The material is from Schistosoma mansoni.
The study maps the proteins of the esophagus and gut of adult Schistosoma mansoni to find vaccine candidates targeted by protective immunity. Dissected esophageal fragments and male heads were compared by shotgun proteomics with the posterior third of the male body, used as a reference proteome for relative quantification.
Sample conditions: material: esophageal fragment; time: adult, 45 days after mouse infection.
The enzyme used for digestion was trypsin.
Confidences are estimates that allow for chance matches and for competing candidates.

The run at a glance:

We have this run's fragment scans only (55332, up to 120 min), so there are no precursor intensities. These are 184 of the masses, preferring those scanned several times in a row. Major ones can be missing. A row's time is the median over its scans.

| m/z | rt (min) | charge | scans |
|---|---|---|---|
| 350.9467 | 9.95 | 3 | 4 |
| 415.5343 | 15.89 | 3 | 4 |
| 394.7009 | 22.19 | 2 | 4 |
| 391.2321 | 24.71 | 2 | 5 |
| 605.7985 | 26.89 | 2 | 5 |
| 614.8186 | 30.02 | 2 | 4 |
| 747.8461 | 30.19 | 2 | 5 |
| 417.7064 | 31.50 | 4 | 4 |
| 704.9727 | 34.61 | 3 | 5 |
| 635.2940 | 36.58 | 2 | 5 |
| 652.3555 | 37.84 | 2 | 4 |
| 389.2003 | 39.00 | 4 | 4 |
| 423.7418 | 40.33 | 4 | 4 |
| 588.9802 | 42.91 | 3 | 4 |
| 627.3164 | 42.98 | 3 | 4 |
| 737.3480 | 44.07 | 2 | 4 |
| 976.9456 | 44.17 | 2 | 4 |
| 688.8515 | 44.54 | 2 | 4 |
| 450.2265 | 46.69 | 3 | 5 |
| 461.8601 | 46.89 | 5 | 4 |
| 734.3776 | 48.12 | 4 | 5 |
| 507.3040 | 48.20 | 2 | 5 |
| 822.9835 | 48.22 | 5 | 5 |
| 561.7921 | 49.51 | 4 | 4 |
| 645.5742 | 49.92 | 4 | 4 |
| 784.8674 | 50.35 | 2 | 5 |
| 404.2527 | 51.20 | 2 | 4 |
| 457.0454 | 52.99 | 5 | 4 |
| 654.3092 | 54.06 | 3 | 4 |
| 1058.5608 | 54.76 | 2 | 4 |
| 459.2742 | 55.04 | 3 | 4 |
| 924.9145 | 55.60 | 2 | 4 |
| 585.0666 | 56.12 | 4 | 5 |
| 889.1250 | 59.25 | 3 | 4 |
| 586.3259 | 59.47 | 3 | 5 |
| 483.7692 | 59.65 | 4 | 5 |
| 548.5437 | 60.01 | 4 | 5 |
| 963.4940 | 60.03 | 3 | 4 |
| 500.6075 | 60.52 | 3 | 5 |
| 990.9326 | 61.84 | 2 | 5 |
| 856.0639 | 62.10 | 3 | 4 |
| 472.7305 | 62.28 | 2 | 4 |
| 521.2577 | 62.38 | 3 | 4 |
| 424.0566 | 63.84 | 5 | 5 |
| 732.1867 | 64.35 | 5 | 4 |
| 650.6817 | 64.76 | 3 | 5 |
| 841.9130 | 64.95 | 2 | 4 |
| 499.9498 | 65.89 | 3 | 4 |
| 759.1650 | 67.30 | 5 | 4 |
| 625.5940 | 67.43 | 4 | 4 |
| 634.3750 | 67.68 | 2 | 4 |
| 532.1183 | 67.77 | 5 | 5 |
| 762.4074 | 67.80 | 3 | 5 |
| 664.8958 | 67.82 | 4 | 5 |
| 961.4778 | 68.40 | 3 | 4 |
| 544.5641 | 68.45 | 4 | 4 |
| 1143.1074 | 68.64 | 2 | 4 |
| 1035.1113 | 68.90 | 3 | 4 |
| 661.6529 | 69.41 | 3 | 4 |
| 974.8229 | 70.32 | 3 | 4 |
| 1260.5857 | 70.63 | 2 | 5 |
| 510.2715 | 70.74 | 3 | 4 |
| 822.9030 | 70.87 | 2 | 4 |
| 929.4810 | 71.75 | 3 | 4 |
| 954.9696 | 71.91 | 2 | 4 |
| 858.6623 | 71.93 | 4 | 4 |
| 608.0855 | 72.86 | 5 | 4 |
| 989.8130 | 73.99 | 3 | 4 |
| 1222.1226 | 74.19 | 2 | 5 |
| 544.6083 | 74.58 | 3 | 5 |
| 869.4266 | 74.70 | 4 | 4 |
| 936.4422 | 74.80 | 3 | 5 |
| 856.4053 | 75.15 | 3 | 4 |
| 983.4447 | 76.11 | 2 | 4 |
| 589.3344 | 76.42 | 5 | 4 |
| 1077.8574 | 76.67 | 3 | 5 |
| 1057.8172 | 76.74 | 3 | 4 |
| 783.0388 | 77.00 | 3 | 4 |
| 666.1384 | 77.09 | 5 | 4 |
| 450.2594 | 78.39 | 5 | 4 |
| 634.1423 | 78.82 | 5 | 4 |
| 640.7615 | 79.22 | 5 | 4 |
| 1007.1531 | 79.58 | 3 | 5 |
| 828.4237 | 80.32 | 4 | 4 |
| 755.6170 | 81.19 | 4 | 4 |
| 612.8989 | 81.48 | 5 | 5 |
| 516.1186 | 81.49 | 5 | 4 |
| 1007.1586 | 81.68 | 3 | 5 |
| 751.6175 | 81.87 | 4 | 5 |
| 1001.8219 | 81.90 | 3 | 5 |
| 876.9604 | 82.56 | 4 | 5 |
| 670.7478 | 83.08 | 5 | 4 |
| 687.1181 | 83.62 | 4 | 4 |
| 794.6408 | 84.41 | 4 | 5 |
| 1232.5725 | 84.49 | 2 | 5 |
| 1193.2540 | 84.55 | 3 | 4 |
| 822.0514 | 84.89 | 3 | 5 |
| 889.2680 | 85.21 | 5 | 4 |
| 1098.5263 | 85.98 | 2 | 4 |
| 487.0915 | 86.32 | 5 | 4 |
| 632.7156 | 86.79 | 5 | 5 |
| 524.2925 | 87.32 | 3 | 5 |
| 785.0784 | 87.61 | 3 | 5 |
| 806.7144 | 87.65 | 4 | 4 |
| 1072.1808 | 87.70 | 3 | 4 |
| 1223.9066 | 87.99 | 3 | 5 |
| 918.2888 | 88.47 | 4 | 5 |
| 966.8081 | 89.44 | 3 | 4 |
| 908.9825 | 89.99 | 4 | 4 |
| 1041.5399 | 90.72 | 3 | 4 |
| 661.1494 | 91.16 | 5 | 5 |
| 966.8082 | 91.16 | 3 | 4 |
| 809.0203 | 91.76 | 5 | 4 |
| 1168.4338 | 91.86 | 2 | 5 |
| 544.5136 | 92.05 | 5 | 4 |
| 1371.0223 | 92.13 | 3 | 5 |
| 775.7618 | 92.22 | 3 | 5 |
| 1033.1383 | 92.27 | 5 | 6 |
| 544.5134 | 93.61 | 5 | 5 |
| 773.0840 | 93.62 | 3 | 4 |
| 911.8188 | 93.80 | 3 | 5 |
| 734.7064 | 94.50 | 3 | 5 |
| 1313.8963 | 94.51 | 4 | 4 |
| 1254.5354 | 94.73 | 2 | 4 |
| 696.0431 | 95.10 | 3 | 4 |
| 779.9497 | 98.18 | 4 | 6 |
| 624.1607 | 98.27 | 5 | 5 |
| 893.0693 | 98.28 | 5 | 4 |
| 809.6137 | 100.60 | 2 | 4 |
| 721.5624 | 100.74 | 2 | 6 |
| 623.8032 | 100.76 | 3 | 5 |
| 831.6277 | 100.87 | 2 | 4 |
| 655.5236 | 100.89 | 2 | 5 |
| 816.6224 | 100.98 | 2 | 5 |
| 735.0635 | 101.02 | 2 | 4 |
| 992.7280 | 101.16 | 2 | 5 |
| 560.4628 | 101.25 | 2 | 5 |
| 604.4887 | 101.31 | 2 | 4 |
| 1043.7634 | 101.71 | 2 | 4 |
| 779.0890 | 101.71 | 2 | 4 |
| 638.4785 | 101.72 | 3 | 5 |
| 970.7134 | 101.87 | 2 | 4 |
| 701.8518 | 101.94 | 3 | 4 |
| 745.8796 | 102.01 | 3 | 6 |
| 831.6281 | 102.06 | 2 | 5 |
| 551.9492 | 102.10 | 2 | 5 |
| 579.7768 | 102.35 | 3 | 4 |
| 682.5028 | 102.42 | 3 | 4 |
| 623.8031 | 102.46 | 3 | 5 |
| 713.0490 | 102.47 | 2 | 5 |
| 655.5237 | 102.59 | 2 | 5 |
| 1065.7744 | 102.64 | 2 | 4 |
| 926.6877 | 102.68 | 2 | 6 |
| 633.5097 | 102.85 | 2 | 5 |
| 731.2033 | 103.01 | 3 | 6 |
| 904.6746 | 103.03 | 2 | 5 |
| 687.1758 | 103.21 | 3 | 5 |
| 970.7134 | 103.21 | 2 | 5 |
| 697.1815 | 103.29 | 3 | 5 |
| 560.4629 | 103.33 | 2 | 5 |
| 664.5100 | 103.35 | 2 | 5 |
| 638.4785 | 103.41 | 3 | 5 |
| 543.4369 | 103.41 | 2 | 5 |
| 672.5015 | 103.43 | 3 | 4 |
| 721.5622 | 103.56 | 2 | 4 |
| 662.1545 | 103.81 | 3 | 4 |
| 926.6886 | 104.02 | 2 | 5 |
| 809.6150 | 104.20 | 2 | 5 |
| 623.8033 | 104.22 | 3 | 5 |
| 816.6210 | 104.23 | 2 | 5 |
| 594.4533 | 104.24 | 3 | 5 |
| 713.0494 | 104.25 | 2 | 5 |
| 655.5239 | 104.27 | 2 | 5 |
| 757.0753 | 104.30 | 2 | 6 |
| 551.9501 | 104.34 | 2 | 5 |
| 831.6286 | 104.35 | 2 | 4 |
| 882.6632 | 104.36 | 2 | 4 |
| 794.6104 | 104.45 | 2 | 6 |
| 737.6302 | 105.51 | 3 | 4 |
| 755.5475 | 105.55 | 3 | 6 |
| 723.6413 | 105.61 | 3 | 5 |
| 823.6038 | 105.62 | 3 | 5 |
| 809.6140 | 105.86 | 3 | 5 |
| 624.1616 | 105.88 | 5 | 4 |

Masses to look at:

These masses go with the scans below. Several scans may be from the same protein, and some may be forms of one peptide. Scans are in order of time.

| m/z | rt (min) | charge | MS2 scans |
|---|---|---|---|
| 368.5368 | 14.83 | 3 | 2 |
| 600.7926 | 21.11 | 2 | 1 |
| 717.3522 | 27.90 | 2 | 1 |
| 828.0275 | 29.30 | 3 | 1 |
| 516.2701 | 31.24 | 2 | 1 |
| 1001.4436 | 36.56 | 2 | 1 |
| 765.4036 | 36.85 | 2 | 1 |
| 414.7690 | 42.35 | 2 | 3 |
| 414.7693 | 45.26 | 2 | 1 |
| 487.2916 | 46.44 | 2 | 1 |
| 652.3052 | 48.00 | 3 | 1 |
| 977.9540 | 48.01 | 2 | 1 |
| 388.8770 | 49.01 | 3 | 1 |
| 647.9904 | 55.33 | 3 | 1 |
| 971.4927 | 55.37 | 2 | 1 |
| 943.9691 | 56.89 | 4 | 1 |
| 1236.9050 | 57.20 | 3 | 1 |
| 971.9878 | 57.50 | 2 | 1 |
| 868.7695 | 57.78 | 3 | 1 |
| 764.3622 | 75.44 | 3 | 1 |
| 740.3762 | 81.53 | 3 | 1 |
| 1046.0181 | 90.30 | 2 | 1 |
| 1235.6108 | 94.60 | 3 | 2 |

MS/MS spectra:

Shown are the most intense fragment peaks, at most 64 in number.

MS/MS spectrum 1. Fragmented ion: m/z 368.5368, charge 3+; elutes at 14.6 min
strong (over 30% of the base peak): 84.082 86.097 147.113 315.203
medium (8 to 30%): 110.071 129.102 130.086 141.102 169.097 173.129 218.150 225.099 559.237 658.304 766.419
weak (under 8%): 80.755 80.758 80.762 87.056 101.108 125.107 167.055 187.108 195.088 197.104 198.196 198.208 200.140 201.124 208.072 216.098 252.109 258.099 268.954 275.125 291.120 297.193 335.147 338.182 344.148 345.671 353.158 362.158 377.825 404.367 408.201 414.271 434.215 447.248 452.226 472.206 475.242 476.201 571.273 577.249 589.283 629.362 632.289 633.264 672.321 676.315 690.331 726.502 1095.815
Possible peptides:
#1 LSHHNTVPAK, probability 0.99
What each peak is: 84.08 imm. K-NH3 | 86.10 imm. L/I | 87.06 imm. N | 101.11 imm. K | 110.07 imm. H | 129.10 y1-H2O | 130.09 y1-NH3 | 141.10 int. PA-CO | 147.11 y1 | 169.10 int. PA | 173.13 a2 | 197.10 int. SH-CO | 200.14 y2-H2O | 201.12 b2 | 216.10 int. NT | 218.15 y2 | 225.10 int. SH | 252.11 int. HN | 275.13 int. HH | 297.19 y3-H2O | 315.20 y3 | 335.15 int. HNT-H2O | 338.18 b3 | 344.15 int. SHH-H2O | 345.67 b6++ | 353.16 int. HNT | 362.16 int. SHH | 414.27 y4 | 447.25 a4 | 452.23 int. HNTV | 475.24 b4 | 476.20 int. SHHN | 571.27 b5-H2O | 589.28 b5 | 629.36 y6 | 672.32 b6-H2O | 690.33 b6 | 766.42 y7

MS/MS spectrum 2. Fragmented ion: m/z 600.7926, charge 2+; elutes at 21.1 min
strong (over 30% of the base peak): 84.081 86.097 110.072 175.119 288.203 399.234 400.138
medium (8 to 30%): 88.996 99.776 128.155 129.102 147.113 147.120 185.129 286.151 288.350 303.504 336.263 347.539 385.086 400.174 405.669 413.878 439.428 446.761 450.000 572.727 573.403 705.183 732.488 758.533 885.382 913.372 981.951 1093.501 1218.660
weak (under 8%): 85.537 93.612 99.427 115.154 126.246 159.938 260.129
Possible peptides: no confident match

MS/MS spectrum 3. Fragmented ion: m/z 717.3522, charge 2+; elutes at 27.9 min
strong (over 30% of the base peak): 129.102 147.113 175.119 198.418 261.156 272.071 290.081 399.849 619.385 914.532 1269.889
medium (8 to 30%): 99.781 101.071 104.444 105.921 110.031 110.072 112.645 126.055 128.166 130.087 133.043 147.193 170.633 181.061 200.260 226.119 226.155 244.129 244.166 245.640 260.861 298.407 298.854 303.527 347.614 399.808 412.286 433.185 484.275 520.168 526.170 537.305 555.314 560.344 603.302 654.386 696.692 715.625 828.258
Possible peptides:
#1 (+42.01)-SC(+57.02)ETPKEVTVNK, probability 0.85
#2 anything else, probability 0.15
What each peak is: 129.10 y1-H2O | 130.09 y1-NH3 | 133.04 imm. C(cam) | 147.11 y1 | 244.13 y2-NH3 | 261.16 y2 | 272.07 b2-H2O | 290.08 b2 | 520.17 b4 | 555.31 int. PKEVT | 560.34 y5 | 654.39 int. PKEVTV | 914.53 y8

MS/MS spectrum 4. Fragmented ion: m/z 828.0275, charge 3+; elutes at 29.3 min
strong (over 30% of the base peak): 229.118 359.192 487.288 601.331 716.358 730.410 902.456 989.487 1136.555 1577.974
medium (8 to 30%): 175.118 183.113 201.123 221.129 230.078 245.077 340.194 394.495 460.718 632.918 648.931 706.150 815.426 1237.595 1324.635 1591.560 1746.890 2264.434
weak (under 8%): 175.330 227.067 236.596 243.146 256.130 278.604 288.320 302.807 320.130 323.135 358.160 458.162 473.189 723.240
Possible peptides:
#1 LDEDNNNNDNSTFSSVDNKPDK, probability 0.99
What each peak is: 201.12 a2 | 227.07 int. DE-H2O | 229.12 b2 | 230.08 int. DN | 243.15 int. NK | 245.08 int. DE | 358.16 b3 | 359.19 y3 | 458.16 int. DNNN | 473.19 b4 | 487.29 y4 | 601.33 y5 | 716.36 y6 | 815.43 y7 | 902.46 y8 | 989.49 y9 | 1136.56 y10 | 1237.60 y11 | 1324.64 y12

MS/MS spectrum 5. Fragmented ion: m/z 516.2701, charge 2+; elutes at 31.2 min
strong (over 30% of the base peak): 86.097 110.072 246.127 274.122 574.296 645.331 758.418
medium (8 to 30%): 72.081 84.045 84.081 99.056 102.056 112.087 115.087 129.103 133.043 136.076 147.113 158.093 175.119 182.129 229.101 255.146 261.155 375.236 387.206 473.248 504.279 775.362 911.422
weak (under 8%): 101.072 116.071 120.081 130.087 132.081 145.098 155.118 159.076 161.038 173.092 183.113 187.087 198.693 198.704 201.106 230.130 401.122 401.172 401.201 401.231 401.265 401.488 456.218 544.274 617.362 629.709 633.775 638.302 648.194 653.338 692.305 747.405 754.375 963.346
Possible peptides:
#1 C(+57.02)LLATGGSPR, probability 0.99
What each peak is: 86.10 imm. L/I | 112.09 imm. R-NH3 | 133.04 a1 | 145.10 int. AT-CO | 158.09 y1-NH3 | 159.08 int. TG | 173.09 int. AT | 175.12 y1 | 246.13 a2 | 255.15 y2-NH3 | 274.12 b2 | 387.21 b3 | 456.22 y5-NH3 | 473.25 y5 | 574.30 y6 | 645.33 y7 | 758.42 y8

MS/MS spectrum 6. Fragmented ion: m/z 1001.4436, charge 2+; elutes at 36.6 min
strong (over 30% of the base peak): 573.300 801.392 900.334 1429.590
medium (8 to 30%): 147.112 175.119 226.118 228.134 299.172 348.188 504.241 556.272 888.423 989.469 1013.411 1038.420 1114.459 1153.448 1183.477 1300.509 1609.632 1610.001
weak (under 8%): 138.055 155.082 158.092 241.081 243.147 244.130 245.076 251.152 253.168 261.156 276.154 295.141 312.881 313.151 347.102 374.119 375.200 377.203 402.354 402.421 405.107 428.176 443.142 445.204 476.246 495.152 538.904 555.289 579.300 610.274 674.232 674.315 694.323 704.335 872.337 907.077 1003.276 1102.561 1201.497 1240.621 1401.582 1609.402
Possible peptides:
#1 (+42.01)-SEDSSSGAHLTSPMPGASNK, probability 0.99
What each peak is: 147.11 y1 | 155.08 int. PG | 226.12 int. PGA | 241.08 b2-H2O | 243.15 y2-H2O | 244.13 y2-NH3 | 245.08 int. ED | 251.15 int. HL | 261.16 y2 | 313.15 int. PGAS | 348.19 y3 | 374.12 b3 | 443.14 b4-H2O | 476.25 y5 | 555.29 y6-H2O | 556.27 y6-NH3 | 573.30 y6 | 674.23 b7-H2O | 704.34 y7 | 801.39 y8 | 872.34 a9 | 888.42 y9 | 900.33 b9 | 989.47 y10 | 1013.41 b10 | 1102.56 y11 | 1114.46 b11 | 1183.48 b12-H2O | 1201.50 b12 | 1429.59 b14

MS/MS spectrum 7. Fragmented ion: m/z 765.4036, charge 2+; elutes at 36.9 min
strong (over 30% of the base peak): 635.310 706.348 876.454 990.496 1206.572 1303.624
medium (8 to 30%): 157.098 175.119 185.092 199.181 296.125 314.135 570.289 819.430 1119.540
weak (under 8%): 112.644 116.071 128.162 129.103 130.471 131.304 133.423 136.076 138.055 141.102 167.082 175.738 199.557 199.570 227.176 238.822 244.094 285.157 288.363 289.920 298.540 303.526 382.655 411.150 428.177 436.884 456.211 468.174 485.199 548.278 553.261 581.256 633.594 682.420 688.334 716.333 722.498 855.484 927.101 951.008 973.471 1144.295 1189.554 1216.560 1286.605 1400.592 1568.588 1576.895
Possible peptides:
#1 LLPSENGIASTNTGR, probability 0.99
What each peak is: 157.10 int. PS-CO | 167.08 int. PS-H2O | 175.12 y1 | 185.09 int. PS | 199.18 a2 | 227.18 b2 | 244.09 int. EN | 285.16 int. NGI | 296.13 int. PSE-H2O | 314.14 int. PSE | 428.18 int. PSEN | 485.20 int. PSENG | 548.28 y5 | 635.31 y6 | 688.33 y7-H2O | 706.35 y7 | 819.43 y8 | 876.45 y9 | 973.47 y10-NH3 | 990.50 y10 | 1119.54 y11 | 1189.55 y12-NH3 | 1206.57 y12 | 1286.61 y13-NH3 | 1303.62 y13

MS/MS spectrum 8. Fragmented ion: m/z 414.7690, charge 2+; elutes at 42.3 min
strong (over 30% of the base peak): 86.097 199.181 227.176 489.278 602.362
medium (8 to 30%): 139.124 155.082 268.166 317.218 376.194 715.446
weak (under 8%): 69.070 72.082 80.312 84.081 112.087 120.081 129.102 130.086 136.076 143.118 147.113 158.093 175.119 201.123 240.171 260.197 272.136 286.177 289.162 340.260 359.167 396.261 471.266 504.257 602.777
Possible peptides:
#1 ILLISGGR, probability 0.99
What each peak is: 86.10 imm. L/I | 112.09 imm. R-NH3 | 158.09 y1-NH3 | 175.12 y1 | 199.18 a2 | 201.12 int. IS | 227.18 b2 | 272.14 y3-NH3 | 289.16 y3 | 340.26 b3 | 359.17 y4-NH3 | 376.19 y4 | 471.27 y5-H2O | 489.28 y5 | 602.36 y6 | 715.45 y7

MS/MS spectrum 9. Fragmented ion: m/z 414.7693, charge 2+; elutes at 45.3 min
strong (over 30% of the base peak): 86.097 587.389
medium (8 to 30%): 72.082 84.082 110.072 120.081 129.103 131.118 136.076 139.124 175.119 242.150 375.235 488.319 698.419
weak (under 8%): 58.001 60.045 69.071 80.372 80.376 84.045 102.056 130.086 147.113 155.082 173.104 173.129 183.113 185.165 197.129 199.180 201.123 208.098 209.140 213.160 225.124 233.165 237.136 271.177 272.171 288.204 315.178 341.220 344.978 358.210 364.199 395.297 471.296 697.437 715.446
Possible peptides:
#1 LQVLSLR, probability 0.99
What each peak is: 60.05 imm. S | 72.08 imm. V | 84.05 imm. Q-NH3 | 86.10 imm. L/I | 173.13 int. LS-CO | 175.12 y1 | 183.11 int. LS-H2O | 185.17 int. VL-CO | 201.12 int. LS | 213.16 int. VL | 225.12 b2-NH3 | 242.15 b2 | 271.18 y2-NH3 | 288.20 y2 | 341.22 b3 | 358.21 y3-NH3 | 375.24 y3 | 471.30 y4-NH3 | 488.32 y4 | 587.39 y5 | 697.44 y6-H2O | 698.42 y6-NH3 | 715.45 y6

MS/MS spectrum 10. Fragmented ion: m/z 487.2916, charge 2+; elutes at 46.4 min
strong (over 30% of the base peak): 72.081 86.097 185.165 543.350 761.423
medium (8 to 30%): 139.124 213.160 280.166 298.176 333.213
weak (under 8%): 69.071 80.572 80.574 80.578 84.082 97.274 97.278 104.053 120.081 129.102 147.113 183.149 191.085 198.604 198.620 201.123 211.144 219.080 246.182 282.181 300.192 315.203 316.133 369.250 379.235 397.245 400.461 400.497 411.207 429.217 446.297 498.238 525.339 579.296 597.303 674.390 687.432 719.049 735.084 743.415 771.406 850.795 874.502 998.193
Possible peptides:
#1 VISMPISVK, probability 0.99
What each peak is: 72.08 imm. V | 84.08 imm. K-NH3 | 86.10 imm. L/I | 104.05 imm. M | 129.10 y1-H2O | 147.11 y1 | 183.15 int. PI-CO | 185.17 a2 | 191.09 int. SM-CO | 201.12 int. IS | 211.14 int. PI | 213.16 b2 | 219.08 int. SM | 246.18 y2 | 280.17 int. PIS-H2O | 282.18 b3-H2O | 298.18 int. PIS | 300.19 b3 | 315.20 y3-H2O | 316.13 int. SMP | 333.21 y3 | 397.25 int. PISV | 429.22 int. ISMP | 446.30 y4 | 525.34 y5-H2O | 543.35 y5 | 674.39 y6 | 743.42 y7-H2O | 761.42 y7 | 874.50 y8

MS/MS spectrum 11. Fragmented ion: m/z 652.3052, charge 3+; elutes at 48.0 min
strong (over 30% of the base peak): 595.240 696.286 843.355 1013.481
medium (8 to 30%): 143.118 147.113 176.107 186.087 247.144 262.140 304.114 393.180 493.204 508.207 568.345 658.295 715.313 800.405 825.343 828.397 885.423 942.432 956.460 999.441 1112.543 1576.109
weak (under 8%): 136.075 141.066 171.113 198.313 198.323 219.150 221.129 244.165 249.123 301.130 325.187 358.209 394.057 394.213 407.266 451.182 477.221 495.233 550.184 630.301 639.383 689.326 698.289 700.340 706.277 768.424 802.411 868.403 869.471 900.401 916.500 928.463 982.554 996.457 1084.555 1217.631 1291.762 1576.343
Possible peptides:
#1 ANATHYGLGAGVFTSDMDK, probability 0.99
What each peak is: 136.08 imm. Y | 147.11 y1 | 186.09 b2 | 219.15 int. VF-CO | 221.13 int. FT-CO | 247.14 int. VF | 249.12 int. FT | 262.14 y2 | 301.13 int. HY | 304.11 int. TSD | 393.18 y3 | 451.18 int. FTSD | 477.22 b5-H2O | 495.23 b5 | 508.21 y4 | 595.24 y5 | 630.30 a6 | 658.30 b6 | 696.29 y6 | 698.29 b7-NH3 | 715.31 b7 | 800.41 a8 | 825.34 y7-H2O | 828.40 b8 | 843.36 y7 | 868.40 b9-NH3 | 885.42 b9 | 928.46 a10 | 942.43 y8 | 956.46 b10 | 996.46 b11-NH3 | 999.44 y9 | 1013.48 b11 | 1084.56 a12 | 1112.54 b12
Probably mixed in: VAPEEHPVLLTEAPLNPK/3 at m/z 652.03, with 171.11 b2 | 244.17 y2 | 358.21 y3 | 568.35 y5 | 639.38 y6 | 768.42 y7 | 869.47 y8 | 982.55 y9 | 1291.76 y12

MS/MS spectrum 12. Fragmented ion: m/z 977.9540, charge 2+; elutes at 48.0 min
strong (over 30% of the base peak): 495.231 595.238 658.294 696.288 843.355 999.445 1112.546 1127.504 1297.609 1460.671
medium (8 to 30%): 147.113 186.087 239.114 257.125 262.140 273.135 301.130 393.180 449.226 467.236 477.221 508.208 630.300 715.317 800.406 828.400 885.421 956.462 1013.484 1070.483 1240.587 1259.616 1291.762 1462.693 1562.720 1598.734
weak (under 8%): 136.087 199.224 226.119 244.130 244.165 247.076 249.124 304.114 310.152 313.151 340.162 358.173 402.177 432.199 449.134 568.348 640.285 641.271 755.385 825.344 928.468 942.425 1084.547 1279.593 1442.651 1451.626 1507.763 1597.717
The same neutral mass as scan 11, in a different charge state and at about the same time. Shared peaks include that scan's y2, y3, y4, y5, y6, y7, y8 and y9.
Possible peptides:
#1 ANATHYGLGAGVFTSDMDK, probability 0.99
What each peak is: 147.11 y1 | 186.09 b2 | 239.11 b3-H2O | 244.13 y2-H2O | 247.08 int. DM | 249.12 int. FT | 257.13 b3 | 262.14 y2 | 273.14 int. HY-CO | 301.13 int. HY | 304.11 int. TSD | 310.15 int. ATH | 340.16 b4-H2O | 358.17 b4 | 393.18 y3 | 402.18 int. THY | 449.13 int. SDMD | 467.24 a5 | 477.22 b5-H2O | 495.23 b5 | 508.21 y4 | 595.24 y5 | 630.30 a6 | 640.29 b6-H2O | 641.27 b6-NH3 | 658.29 b6 | 696.29 y6 | 715.32 b7 | 800.41 a8 | 825.34 y7-H2O | 828.40 b8 | 843.36 y7 | 885.42 b9 | 928.47 a10 | 942.43 y8 | 956.46 b10 | 999.45 y9 | 1013.48 b11 | 1070.48 y10 | 1084.55 a12 | 1112.55 b12 | 1127.50 y11 | 1240.59 y12 | 1259.62 b13 | 1279.59 y13-H2O | 1297.61 y13 | 1442.65 y14-H2O | 1460.67 y14 | 1562.72 b16 | 1597.72 y15 | 1598.73 y15 isotope

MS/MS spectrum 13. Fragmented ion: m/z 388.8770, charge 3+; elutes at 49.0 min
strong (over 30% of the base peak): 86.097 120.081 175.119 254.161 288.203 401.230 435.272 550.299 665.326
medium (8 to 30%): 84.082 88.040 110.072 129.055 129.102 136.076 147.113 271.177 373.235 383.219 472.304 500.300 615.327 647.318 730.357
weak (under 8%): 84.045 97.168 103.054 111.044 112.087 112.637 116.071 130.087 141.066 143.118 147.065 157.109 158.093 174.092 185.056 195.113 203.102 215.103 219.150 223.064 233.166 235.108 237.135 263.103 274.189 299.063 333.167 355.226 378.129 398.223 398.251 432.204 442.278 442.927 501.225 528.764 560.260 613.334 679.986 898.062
Possible peptides:
#1 RPFVDDFIR, probability 0.99
What each peak is: 86.10 imm. L/I | 88.04 imm. D | 112.09 imm. R-NH3 | 120.08 imm. F | 157.11 y1-H2O | 158.09 y1-NH3 | 175.12 y1 | 215.10 int. VD | 235.11 int. DF-CO | 237.14 b2-NH3 | 254.16 b2 | 263.10 int. DF | 271.18 y2-NH3 | 288.20 y2 | 333.17 y5++ | 373.24 a3 | 378.13 int. DDF | 383.22 b3-H2O | 401.23 b3 | 435.27 y3 | 472.30 a4 | 500.30 b4 | 550.30 y4 | 615.33 b5 | 647.32 y5-H2O | 665.33 y5 | 730.36 b6

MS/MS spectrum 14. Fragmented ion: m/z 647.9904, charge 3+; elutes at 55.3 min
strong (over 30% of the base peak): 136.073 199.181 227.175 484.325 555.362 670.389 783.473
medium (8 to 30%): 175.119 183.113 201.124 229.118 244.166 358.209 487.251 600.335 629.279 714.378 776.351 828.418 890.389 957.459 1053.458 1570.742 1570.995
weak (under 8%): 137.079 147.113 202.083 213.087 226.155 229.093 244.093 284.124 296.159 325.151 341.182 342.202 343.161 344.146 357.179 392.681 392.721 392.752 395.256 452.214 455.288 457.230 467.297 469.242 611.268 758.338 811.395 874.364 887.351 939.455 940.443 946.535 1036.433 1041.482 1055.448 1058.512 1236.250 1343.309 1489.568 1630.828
Possible peptides:
#1 LIIDLDNSTENNLENPK, probability 0.90
What each peak is: 147.11 y1 | 199.18 a2 | 226.16 y2-H2O | 227.18 b2 | 244.17 y2 | 341.18 y3-NH3 | 342.20 int. IID | 343.16 int. LDN | 344.15 int. DLD | 357.18 int. NLE | 358.21 y3 | 455.29 b4 | 457.23 int. IDLD | 469.24 y4-H2O | 487.25 y4 | 600.34 y5 | 714.38 y6 | 811.40 y7-NH3 | 828.42 y7 | 939.46 y8-H2O | 940.44 y8-NH3 | 957.46 y8 | 1041.48 y9-NH3 | 1058.51 y9

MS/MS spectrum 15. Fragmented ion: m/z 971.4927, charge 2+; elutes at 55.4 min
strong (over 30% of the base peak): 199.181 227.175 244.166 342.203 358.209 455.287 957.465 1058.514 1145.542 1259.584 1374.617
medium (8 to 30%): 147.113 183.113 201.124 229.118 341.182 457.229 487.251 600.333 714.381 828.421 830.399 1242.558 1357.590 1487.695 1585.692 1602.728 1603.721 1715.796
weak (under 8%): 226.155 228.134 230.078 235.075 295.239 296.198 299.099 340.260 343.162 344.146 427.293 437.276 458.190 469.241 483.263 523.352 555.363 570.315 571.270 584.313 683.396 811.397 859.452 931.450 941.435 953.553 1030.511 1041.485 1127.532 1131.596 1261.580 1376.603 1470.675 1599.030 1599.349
Same neutral mass as scan 14, at another charge and at about the same time. Shared peaks include that scan's y2, y3, y4, y5, y6, y7, y8 and y9.
Possible peptides:
#1 LIIDLDNSTENNLENPK, probability 0.99
What each peak is: 147.11 y1 | 199.18 a2 | 201.12 int. ID-CO | 226.16 y2-H2O | 227.18 b2 | 228.13 int. NL | 229.12 int. ID | 230.08 int. DN | 244.17 y2 | 340.26 b3 | 341.18 y3-NH3 | 342.20 int. IID | 343.16 int. LDN | 344.15 int. DLD | 358.21 y3 | 427.29 a4 | 437.28 b4-H2O | 455.29 b4 | 457.23 int. IDLD | 458.19 int. DLDN | 469.24 y4-H2O | 487.25 y4 | 600.33 y5 | 683.40 b6 | 714.38 y6 | 811.40 y7-NH3 | 828.42 y7 | 957.47 y8 | 1041.49 y9-NH3 | 1058.51 y9 | 1127.53 y10-H2O | 1145.54 y10 | 1242.56 y11-NH3 | 1259.58 y11 | 1357.59 y12-NH3 | 1374.62 y12 | 1470.68 y13-NH3 | 1487.70 y13 | 1585.69 y14-NH3 | 1602.73 y14 | 1603.72 y14 isotope | 1715.80 y15

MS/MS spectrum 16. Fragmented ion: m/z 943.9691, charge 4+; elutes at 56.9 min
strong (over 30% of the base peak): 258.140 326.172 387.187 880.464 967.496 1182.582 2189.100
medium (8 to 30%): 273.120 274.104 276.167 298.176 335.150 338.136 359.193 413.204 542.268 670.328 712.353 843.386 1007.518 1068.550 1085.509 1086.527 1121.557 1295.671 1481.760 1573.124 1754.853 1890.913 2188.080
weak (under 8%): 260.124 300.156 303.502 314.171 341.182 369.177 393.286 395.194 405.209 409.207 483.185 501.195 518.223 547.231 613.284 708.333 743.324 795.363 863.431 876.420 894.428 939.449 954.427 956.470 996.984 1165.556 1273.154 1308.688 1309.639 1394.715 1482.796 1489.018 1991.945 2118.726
Possible peptides:
#1 SGLEPEVSSASNALEIPVTHGSESVLNTSPIQHETR, probability 0.99
What each peak is: 258.14 b3 | 273.12 int. ASN | 274.10 int. GSE | 276.17 y2 | 298.18 int. PVT | 300.16 int. GLE | 314.17 int. ALE | 326.17 int. PEV | 359.19 a4 | 369.18 b4-H2O | 387.19 b4 | 405.21 y3 | 413.20 int. PEVS | 542.27 y4 | 613.28 b6 | 670.33 y5 | 712.35 b7 | 863.43 y7-NH3 | 880.46 y7 | 939.45 b10-H2O | 967.50 y8 | 996.98 y18++ | 1068.55 y9 | 1086.53 y20-NH3++ | 1165.56 y10-NH3 | 1182.58 y10 | 1295.67 y11 | 1481.76 y13 | 1754.85 y16 | 2189.10 y20

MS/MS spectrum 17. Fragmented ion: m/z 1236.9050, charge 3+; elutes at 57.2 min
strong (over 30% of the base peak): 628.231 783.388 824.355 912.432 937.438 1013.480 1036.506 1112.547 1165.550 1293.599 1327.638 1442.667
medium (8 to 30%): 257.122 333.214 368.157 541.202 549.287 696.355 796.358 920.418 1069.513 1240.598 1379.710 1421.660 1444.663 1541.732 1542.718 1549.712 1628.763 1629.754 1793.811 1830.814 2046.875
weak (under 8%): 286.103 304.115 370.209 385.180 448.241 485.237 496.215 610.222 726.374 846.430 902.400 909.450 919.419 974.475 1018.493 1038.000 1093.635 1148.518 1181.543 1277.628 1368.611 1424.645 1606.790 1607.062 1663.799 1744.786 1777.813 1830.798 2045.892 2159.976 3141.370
Possible peptides:
#1 NSSDHSPVIVEQQQLDTSDSVDSQVTESFTDSVK, probability 0.99
What each peak is: 257.12 int. QQ | 286.10 int. DTS-H2O | 304.12 int. DTS | 333.21 y3 | 370.21 int. QQL | 448.24 y4 | 485.24 int. VEQQ | 541.20 b5 | 549.29 y5 | 610.22 b6-H2O | 628.23 b6 | 696.36 y6 | 783.39 y7 | 796.36 a8 | 824.36 b8 | 912.43 y8 | 919.42 b9-H2O | 920.42 b9-NH3 | 937.44 b9 | 1013.48 y9 | 1018.49 b10-H2O | 1036.51 b10 | 1112.55 y10 | 1148.52 b11-NH3 | 1165.55 b11 | 1240.60 y11 | 1293.60 b12 | 1327.64 y12 | 1421.66 b13 | 1424.65 y13-H2O | 1442.67 y13 | 1541.73 y14 | 1549.71 b14 | 1628.76 y15 | 1629.75 y15 isotope | 1777.81 b16 | 1830.81 y17 | 2046.88 y19 | 2159.98 y20

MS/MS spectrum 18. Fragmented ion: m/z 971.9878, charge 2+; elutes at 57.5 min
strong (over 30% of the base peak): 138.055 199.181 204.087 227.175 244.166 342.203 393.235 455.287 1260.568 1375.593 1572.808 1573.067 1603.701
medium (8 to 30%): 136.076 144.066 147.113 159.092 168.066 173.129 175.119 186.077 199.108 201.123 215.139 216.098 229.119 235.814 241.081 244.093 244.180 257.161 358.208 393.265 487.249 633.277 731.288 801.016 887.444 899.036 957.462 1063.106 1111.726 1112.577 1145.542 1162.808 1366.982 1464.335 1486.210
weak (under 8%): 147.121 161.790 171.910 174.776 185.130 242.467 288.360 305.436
Compared with scan 15, this peptide measures about 0.99 Da heavier. The peaks in common include that scan's b2, b4, y1, y2, y3, y4, y8 and y10. Shifted by that mass: scan 15's y11 to 1260.57, y12 to 1375.59, y14 to 1603.70.
Possible peptides:
#1 LIIDLDN(+0.98)STENNLENPK, probability 0.99
What each peak is: 147.11 y1 | 199.18 a2 | 227.18 b2 | 244.17 y2 | 342.20 int. IID | 358.21 y3 | 455.29 b4 | 487.25 y4 | 957.46 y8 | 1145.54 y10 | 1260.57 y11 | 1375.59 y12 | 1603.70 y14

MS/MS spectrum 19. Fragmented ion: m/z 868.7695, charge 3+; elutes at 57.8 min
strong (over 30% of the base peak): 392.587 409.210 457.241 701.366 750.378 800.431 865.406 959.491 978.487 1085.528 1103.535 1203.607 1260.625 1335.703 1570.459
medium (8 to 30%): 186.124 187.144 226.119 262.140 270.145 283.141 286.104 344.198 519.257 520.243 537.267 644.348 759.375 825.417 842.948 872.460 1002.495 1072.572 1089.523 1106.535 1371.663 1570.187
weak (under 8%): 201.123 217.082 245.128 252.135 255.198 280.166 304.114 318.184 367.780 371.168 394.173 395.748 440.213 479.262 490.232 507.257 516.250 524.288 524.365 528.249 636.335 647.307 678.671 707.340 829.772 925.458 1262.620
Possible peptides:
#1 (+57.02)-KVGDPFVSDTIQGPQIDNVQFDK, probability 0.85
#2 anything else, probability 0.15
What each peak is: 186.12 b1 | 217.08 int. DT | 226.12 int. PQ | 245.13 int. PF | 262.14 y2 | 283.14 int. QGP | 286.10 int. SDT-H2O | 304.11 int. SDT | 344.20 int. PFV | 409.21 y3 | 440.21 b4-NH3 | 457.24 b4 | 490.23 int. VQFD | 519.26 y4-H2O | 520.24 y4-NH3 | 537.27 y4 | 636.34 y5 | 647.31 int. PFVSDT | 701.37 b6 | 750.38 y6 | 800.43 b7 | 865.41 y7 | 978.49 y8 | 1002.50 b9 | 1085.53 b10-H2O | 1089.52 y9-NH3 | 1103.54 b10 | 1203.61 y10 | 1260.63 y11 | 1371.66 y12-NH3

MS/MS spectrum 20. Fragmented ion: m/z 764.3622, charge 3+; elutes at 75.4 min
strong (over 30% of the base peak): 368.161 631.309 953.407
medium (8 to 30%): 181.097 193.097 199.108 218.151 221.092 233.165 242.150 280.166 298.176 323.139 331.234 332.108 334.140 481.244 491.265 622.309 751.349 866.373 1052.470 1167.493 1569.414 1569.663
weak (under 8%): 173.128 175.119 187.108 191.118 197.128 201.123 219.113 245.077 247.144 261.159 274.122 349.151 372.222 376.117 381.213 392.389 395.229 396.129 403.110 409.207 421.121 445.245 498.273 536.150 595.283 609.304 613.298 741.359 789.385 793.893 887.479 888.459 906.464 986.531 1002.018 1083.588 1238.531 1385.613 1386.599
Possible peptides:
#1 GYFIQPTVFADVSDEMC(+57.02)IAK, probability 0.99
What each peak is: 181.10 int. PT-H2O | 187.11 int. VS | 191.12 int. FA-CO | 193.10 a2 | 199.11 int. PT | 201.12 y2-NH3 | 218.15 y2 | 219.11 int. FA | 221.09 b2 | 233.17 int. FI-CO | 242.15 int. IQ | 245.08 int. DE | 247.14 int. VF | 261.16 int. FI | 274.12 int. C(+57.02)I | 280.17 int. PTV-H2O | 298.18 int. PTV | 331.23 y3 | 334.14 int. FAD | 368.16 b3 | 376.12 int. DEM | 403.11 int. EMC(+57.02)-H2O | 421.12 int. EMC(+57.02) | 445.25 int. PTVF | 481.24 b4 | 491.27 y4 | 536.15 int. DEMC(+57.02) | 609.30 b5 | 622.31 y5 | 631.31 int. PTVFAD | 751.35 y6 | 789.39 b7-H2O | 866.37 y7 | 888.46 b8-H2O | 906.46 b8 | 953.41 y8 | 1052.47 y9 | 1167.49 y10 | 1238.53 y11 | 1385.61 y12
Probably mixed in: ESDNPMSFLLFTK/2 at m/z 764.87, with 332.11 b3 | 395.23 y3 | 986.53 y8 | 1083.59 y9

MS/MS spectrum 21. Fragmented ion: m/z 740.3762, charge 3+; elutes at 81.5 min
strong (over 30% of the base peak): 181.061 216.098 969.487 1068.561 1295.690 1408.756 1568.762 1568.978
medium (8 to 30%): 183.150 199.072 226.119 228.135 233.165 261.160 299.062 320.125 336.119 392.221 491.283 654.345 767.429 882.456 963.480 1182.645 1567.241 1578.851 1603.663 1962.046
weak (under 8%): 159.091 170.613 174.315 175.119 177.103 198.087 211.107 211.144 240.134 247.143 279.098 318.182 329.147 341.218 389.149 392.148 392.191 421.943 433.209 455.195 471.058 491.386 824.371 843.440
Possible peptides:
#1 SQYDGFLLNLVSDLYSEKK, probability 0.90
What each peak is: 198.09 b2-H2O | 199.07 b2-NH3 | 216.10 b2 | 228.14 int. LN | 233.17 int. FL-CO | 261.16 int. FL | 279.10 int. YD | 318.18 int. GFL | 320.13 int. DGF | 336.12 int. YDG | 341.22 int. LLN | 433.21 int. DGFL | 491.28 y4 | 654.35 y5 | 767.43 y6 | 882.46 y7 | 969.49 y8 | 1068.56 y9 | 1295.69 y11 | 1408.76 y12

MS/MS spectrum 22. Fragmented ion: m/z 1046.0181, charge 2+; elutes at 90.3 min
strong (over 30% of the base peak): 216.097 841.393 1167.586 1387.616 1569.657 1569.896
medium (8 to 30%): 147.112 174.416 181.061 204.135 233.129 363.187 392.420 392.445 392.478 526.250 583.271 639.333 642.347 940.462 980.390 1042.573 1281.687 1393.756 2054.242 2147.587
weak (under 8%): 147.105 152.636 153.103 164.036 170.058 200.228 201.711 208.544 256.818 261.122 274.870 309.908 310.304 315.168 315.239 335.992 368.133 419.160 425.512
Compared with scan 21, this peptide measures about 128.09 Da lighter. Recurring here: that scan's b2. Shifted by that mass: scan 21's y5 to 526.25 (y4 here), y6 to 639.33 (y5 here), y8 to 841.39 (y7 here), y9 to 940.46 (y8 here), y11 to 1167.59 (y10 here).
Possible peptides:
#1 SQYDGFLLNLVSDLYSEK, probability 0.99
What each peak is: 147.11 y1 | 216.10 b2 | 363.19 y3 | 526.25 y4 | 639.33 y5 | 841.39 y7 | 940.46 y8 | 1167.59 y10 | 1393.76 y12

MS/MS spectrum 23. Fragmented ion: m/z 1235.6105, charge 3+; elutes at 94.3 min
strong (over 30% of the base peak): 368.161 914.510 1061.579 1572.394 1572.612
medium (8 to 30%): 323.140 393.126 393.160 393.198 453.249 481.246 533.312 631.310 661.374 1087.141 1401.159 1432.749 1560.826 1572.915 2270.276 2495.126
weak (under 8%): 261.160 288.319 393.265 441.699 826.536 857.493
Possible peptides:
#1 GYFIQPTVFADVSDEMC(+57.02)IAKEEIFGPVQC(+57.02)ILK, probability 0.90
What each peak is: 261.16 int. FI | 368.16 b3 | 453.25 a4 | 481.25 b4 | 533.31 y4 | 631.31 int. PTVFAD | 661.37 y5 | 857.49 y7 | 914.51 y8 | 1061.58 y9 | 1432.75 y12 | 1560.83 y13

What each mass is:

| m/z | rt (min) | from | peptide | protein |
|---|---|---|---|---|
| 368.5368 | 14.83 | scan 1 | LSHHNTVPAK | Secreted protein (G4VMN2) |
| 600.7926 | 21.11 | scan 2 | unknown | - |
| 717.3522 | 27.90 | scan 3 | (+42.01)-SC(+57.02)ETPKEVTVNK | Signal peptidase complex subunit 2 (A0A3Q0KDE8) |
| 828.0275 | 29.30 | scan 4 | LDEDNNNNDNSTFSSVDNKPDK | Disulfide oxidoreductase, putative (A0A3Q0KMX7) |
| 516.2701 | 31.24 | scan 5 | C(+57.02)LLATGGSPR | Disulfide oxidoreductase, putative (A0A3Q0KMX7) |
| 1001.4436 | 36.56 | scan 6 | (+42.01)-SEDSSSGAHLTSPMPGASNK | Putative proteasome inhibitor (G4VGG1) |
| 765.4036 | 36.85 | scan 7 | LLPSENGIASTNTGR | Disulfide oxidoreductase, putative (A0A3Q0KMX7) |
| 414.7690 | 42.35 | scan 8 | ILLISGGR | Disulfide oxidoreductase, putative (A0A3Q0KMX7) |
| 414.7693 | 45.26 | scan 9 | LQVLSLR | Putative shoc2 (A0A3Q0KLI8) |
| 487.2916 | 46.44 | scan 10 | VISMPISVK | Aldehyde dehydrogenase,putative (G4LWI3) |
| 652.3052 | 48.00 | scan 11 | ANATHYGLGAGVFTSDMDK | Aldehyde dehydrogenase,putative (G4LWI3) |
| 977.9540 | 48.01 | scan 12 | ANATHYGLGAGVFTSDMDK | Aldehyde dehydrogenase,putative (G4LWI3) |
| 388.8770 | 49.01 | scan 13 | RPFVDDFIR | Putative proteasome inhibitor (G4VGG1) |
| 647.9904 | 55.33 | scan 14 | LIIDLDNSTENNLENPK | Disulfide oxidoreductase, putative (A0A3Q0KMX7) |
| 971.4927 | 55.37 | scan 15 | LIIDLDNSTENNLENPK | Disulfide oxidoreductase, putative (A0A3Q0KMX7) |
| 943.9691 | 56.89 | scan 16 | SGLEPEVSSASNALEIPVTHGSESVLNTSPIQHETR | Disulfide oxidoreductase, putative (A0A3Q0KMX7) |
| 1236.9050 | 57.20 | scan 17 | NSSDHSPVIVEQQQLDTSDSVDSQVTESFTDSVK | Disulfide oxidoreductase, putative (A0A3Q0KMX7) |
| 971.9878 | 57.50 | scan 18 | LIIDLDN(+0.98)STENNLENPK | Disulfide oxidoreductase, putative (A0A3Q0KMX7) |
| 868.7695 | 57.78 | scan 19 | (+57.02)-KVGDPFVSDTIQGPQIDNVQFDK | Aldehyde dehydrogenase,putative (G4LWI3) |
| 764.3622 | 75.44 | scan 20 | GYFIQPTVFADVSDEMC(+57.02)IAK | Aldehyde dehydrogenase,putative (G4LWI3) |
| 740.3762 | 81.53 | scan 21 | SQYDGFLLNLVSDLYSEKK | Signal peptidase complex subunit 2 (A0A3Q0KDE8) |
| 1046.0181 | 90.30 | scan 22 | SQYDGFLLNLVSDLYSEK | Signal peptidase complex subunit 2 (A0A3Q0KDE8) |
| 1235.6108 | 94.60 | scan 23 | GYFIQPTVFADVSDEMC(+57.02)IAKEEIFGPVQC(+57.02)ILK | Aldehyde dehydrogenase,putative (G4LWI3) |

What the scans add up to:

- Scans 3, 21 and 22: 3 peptides of Signal peptidase complex subunit 2 (A0A3Q0KDE8). These scans cover residues 2-13 and 169-187 of its 189 residues.
- Scans 4, 5, 7, 8, 14, 15, 16, 17 and 18: 7 peptides of Disulfide oxidoreductase, putative (A0A3Q0KMX7). These scans cover residues 127-196, 252-259, 366-375, 533-547, 787-803 and 836-857 of its 857 residues.
- Scans 6 and 13: 2 peptides of Putative proteasome inhibitor (G4VGG1). These scans cover residues 2-21 and 203-211 of its 316 residues.
- Scans 10, 11, 12, 19, 20 and 23: 5 peptides of Aldehyde dehydrogenase,putative (G4LWI3). These scans cover residues 321-343, 369-400, 411-429 and 481-489 of its 491 residues.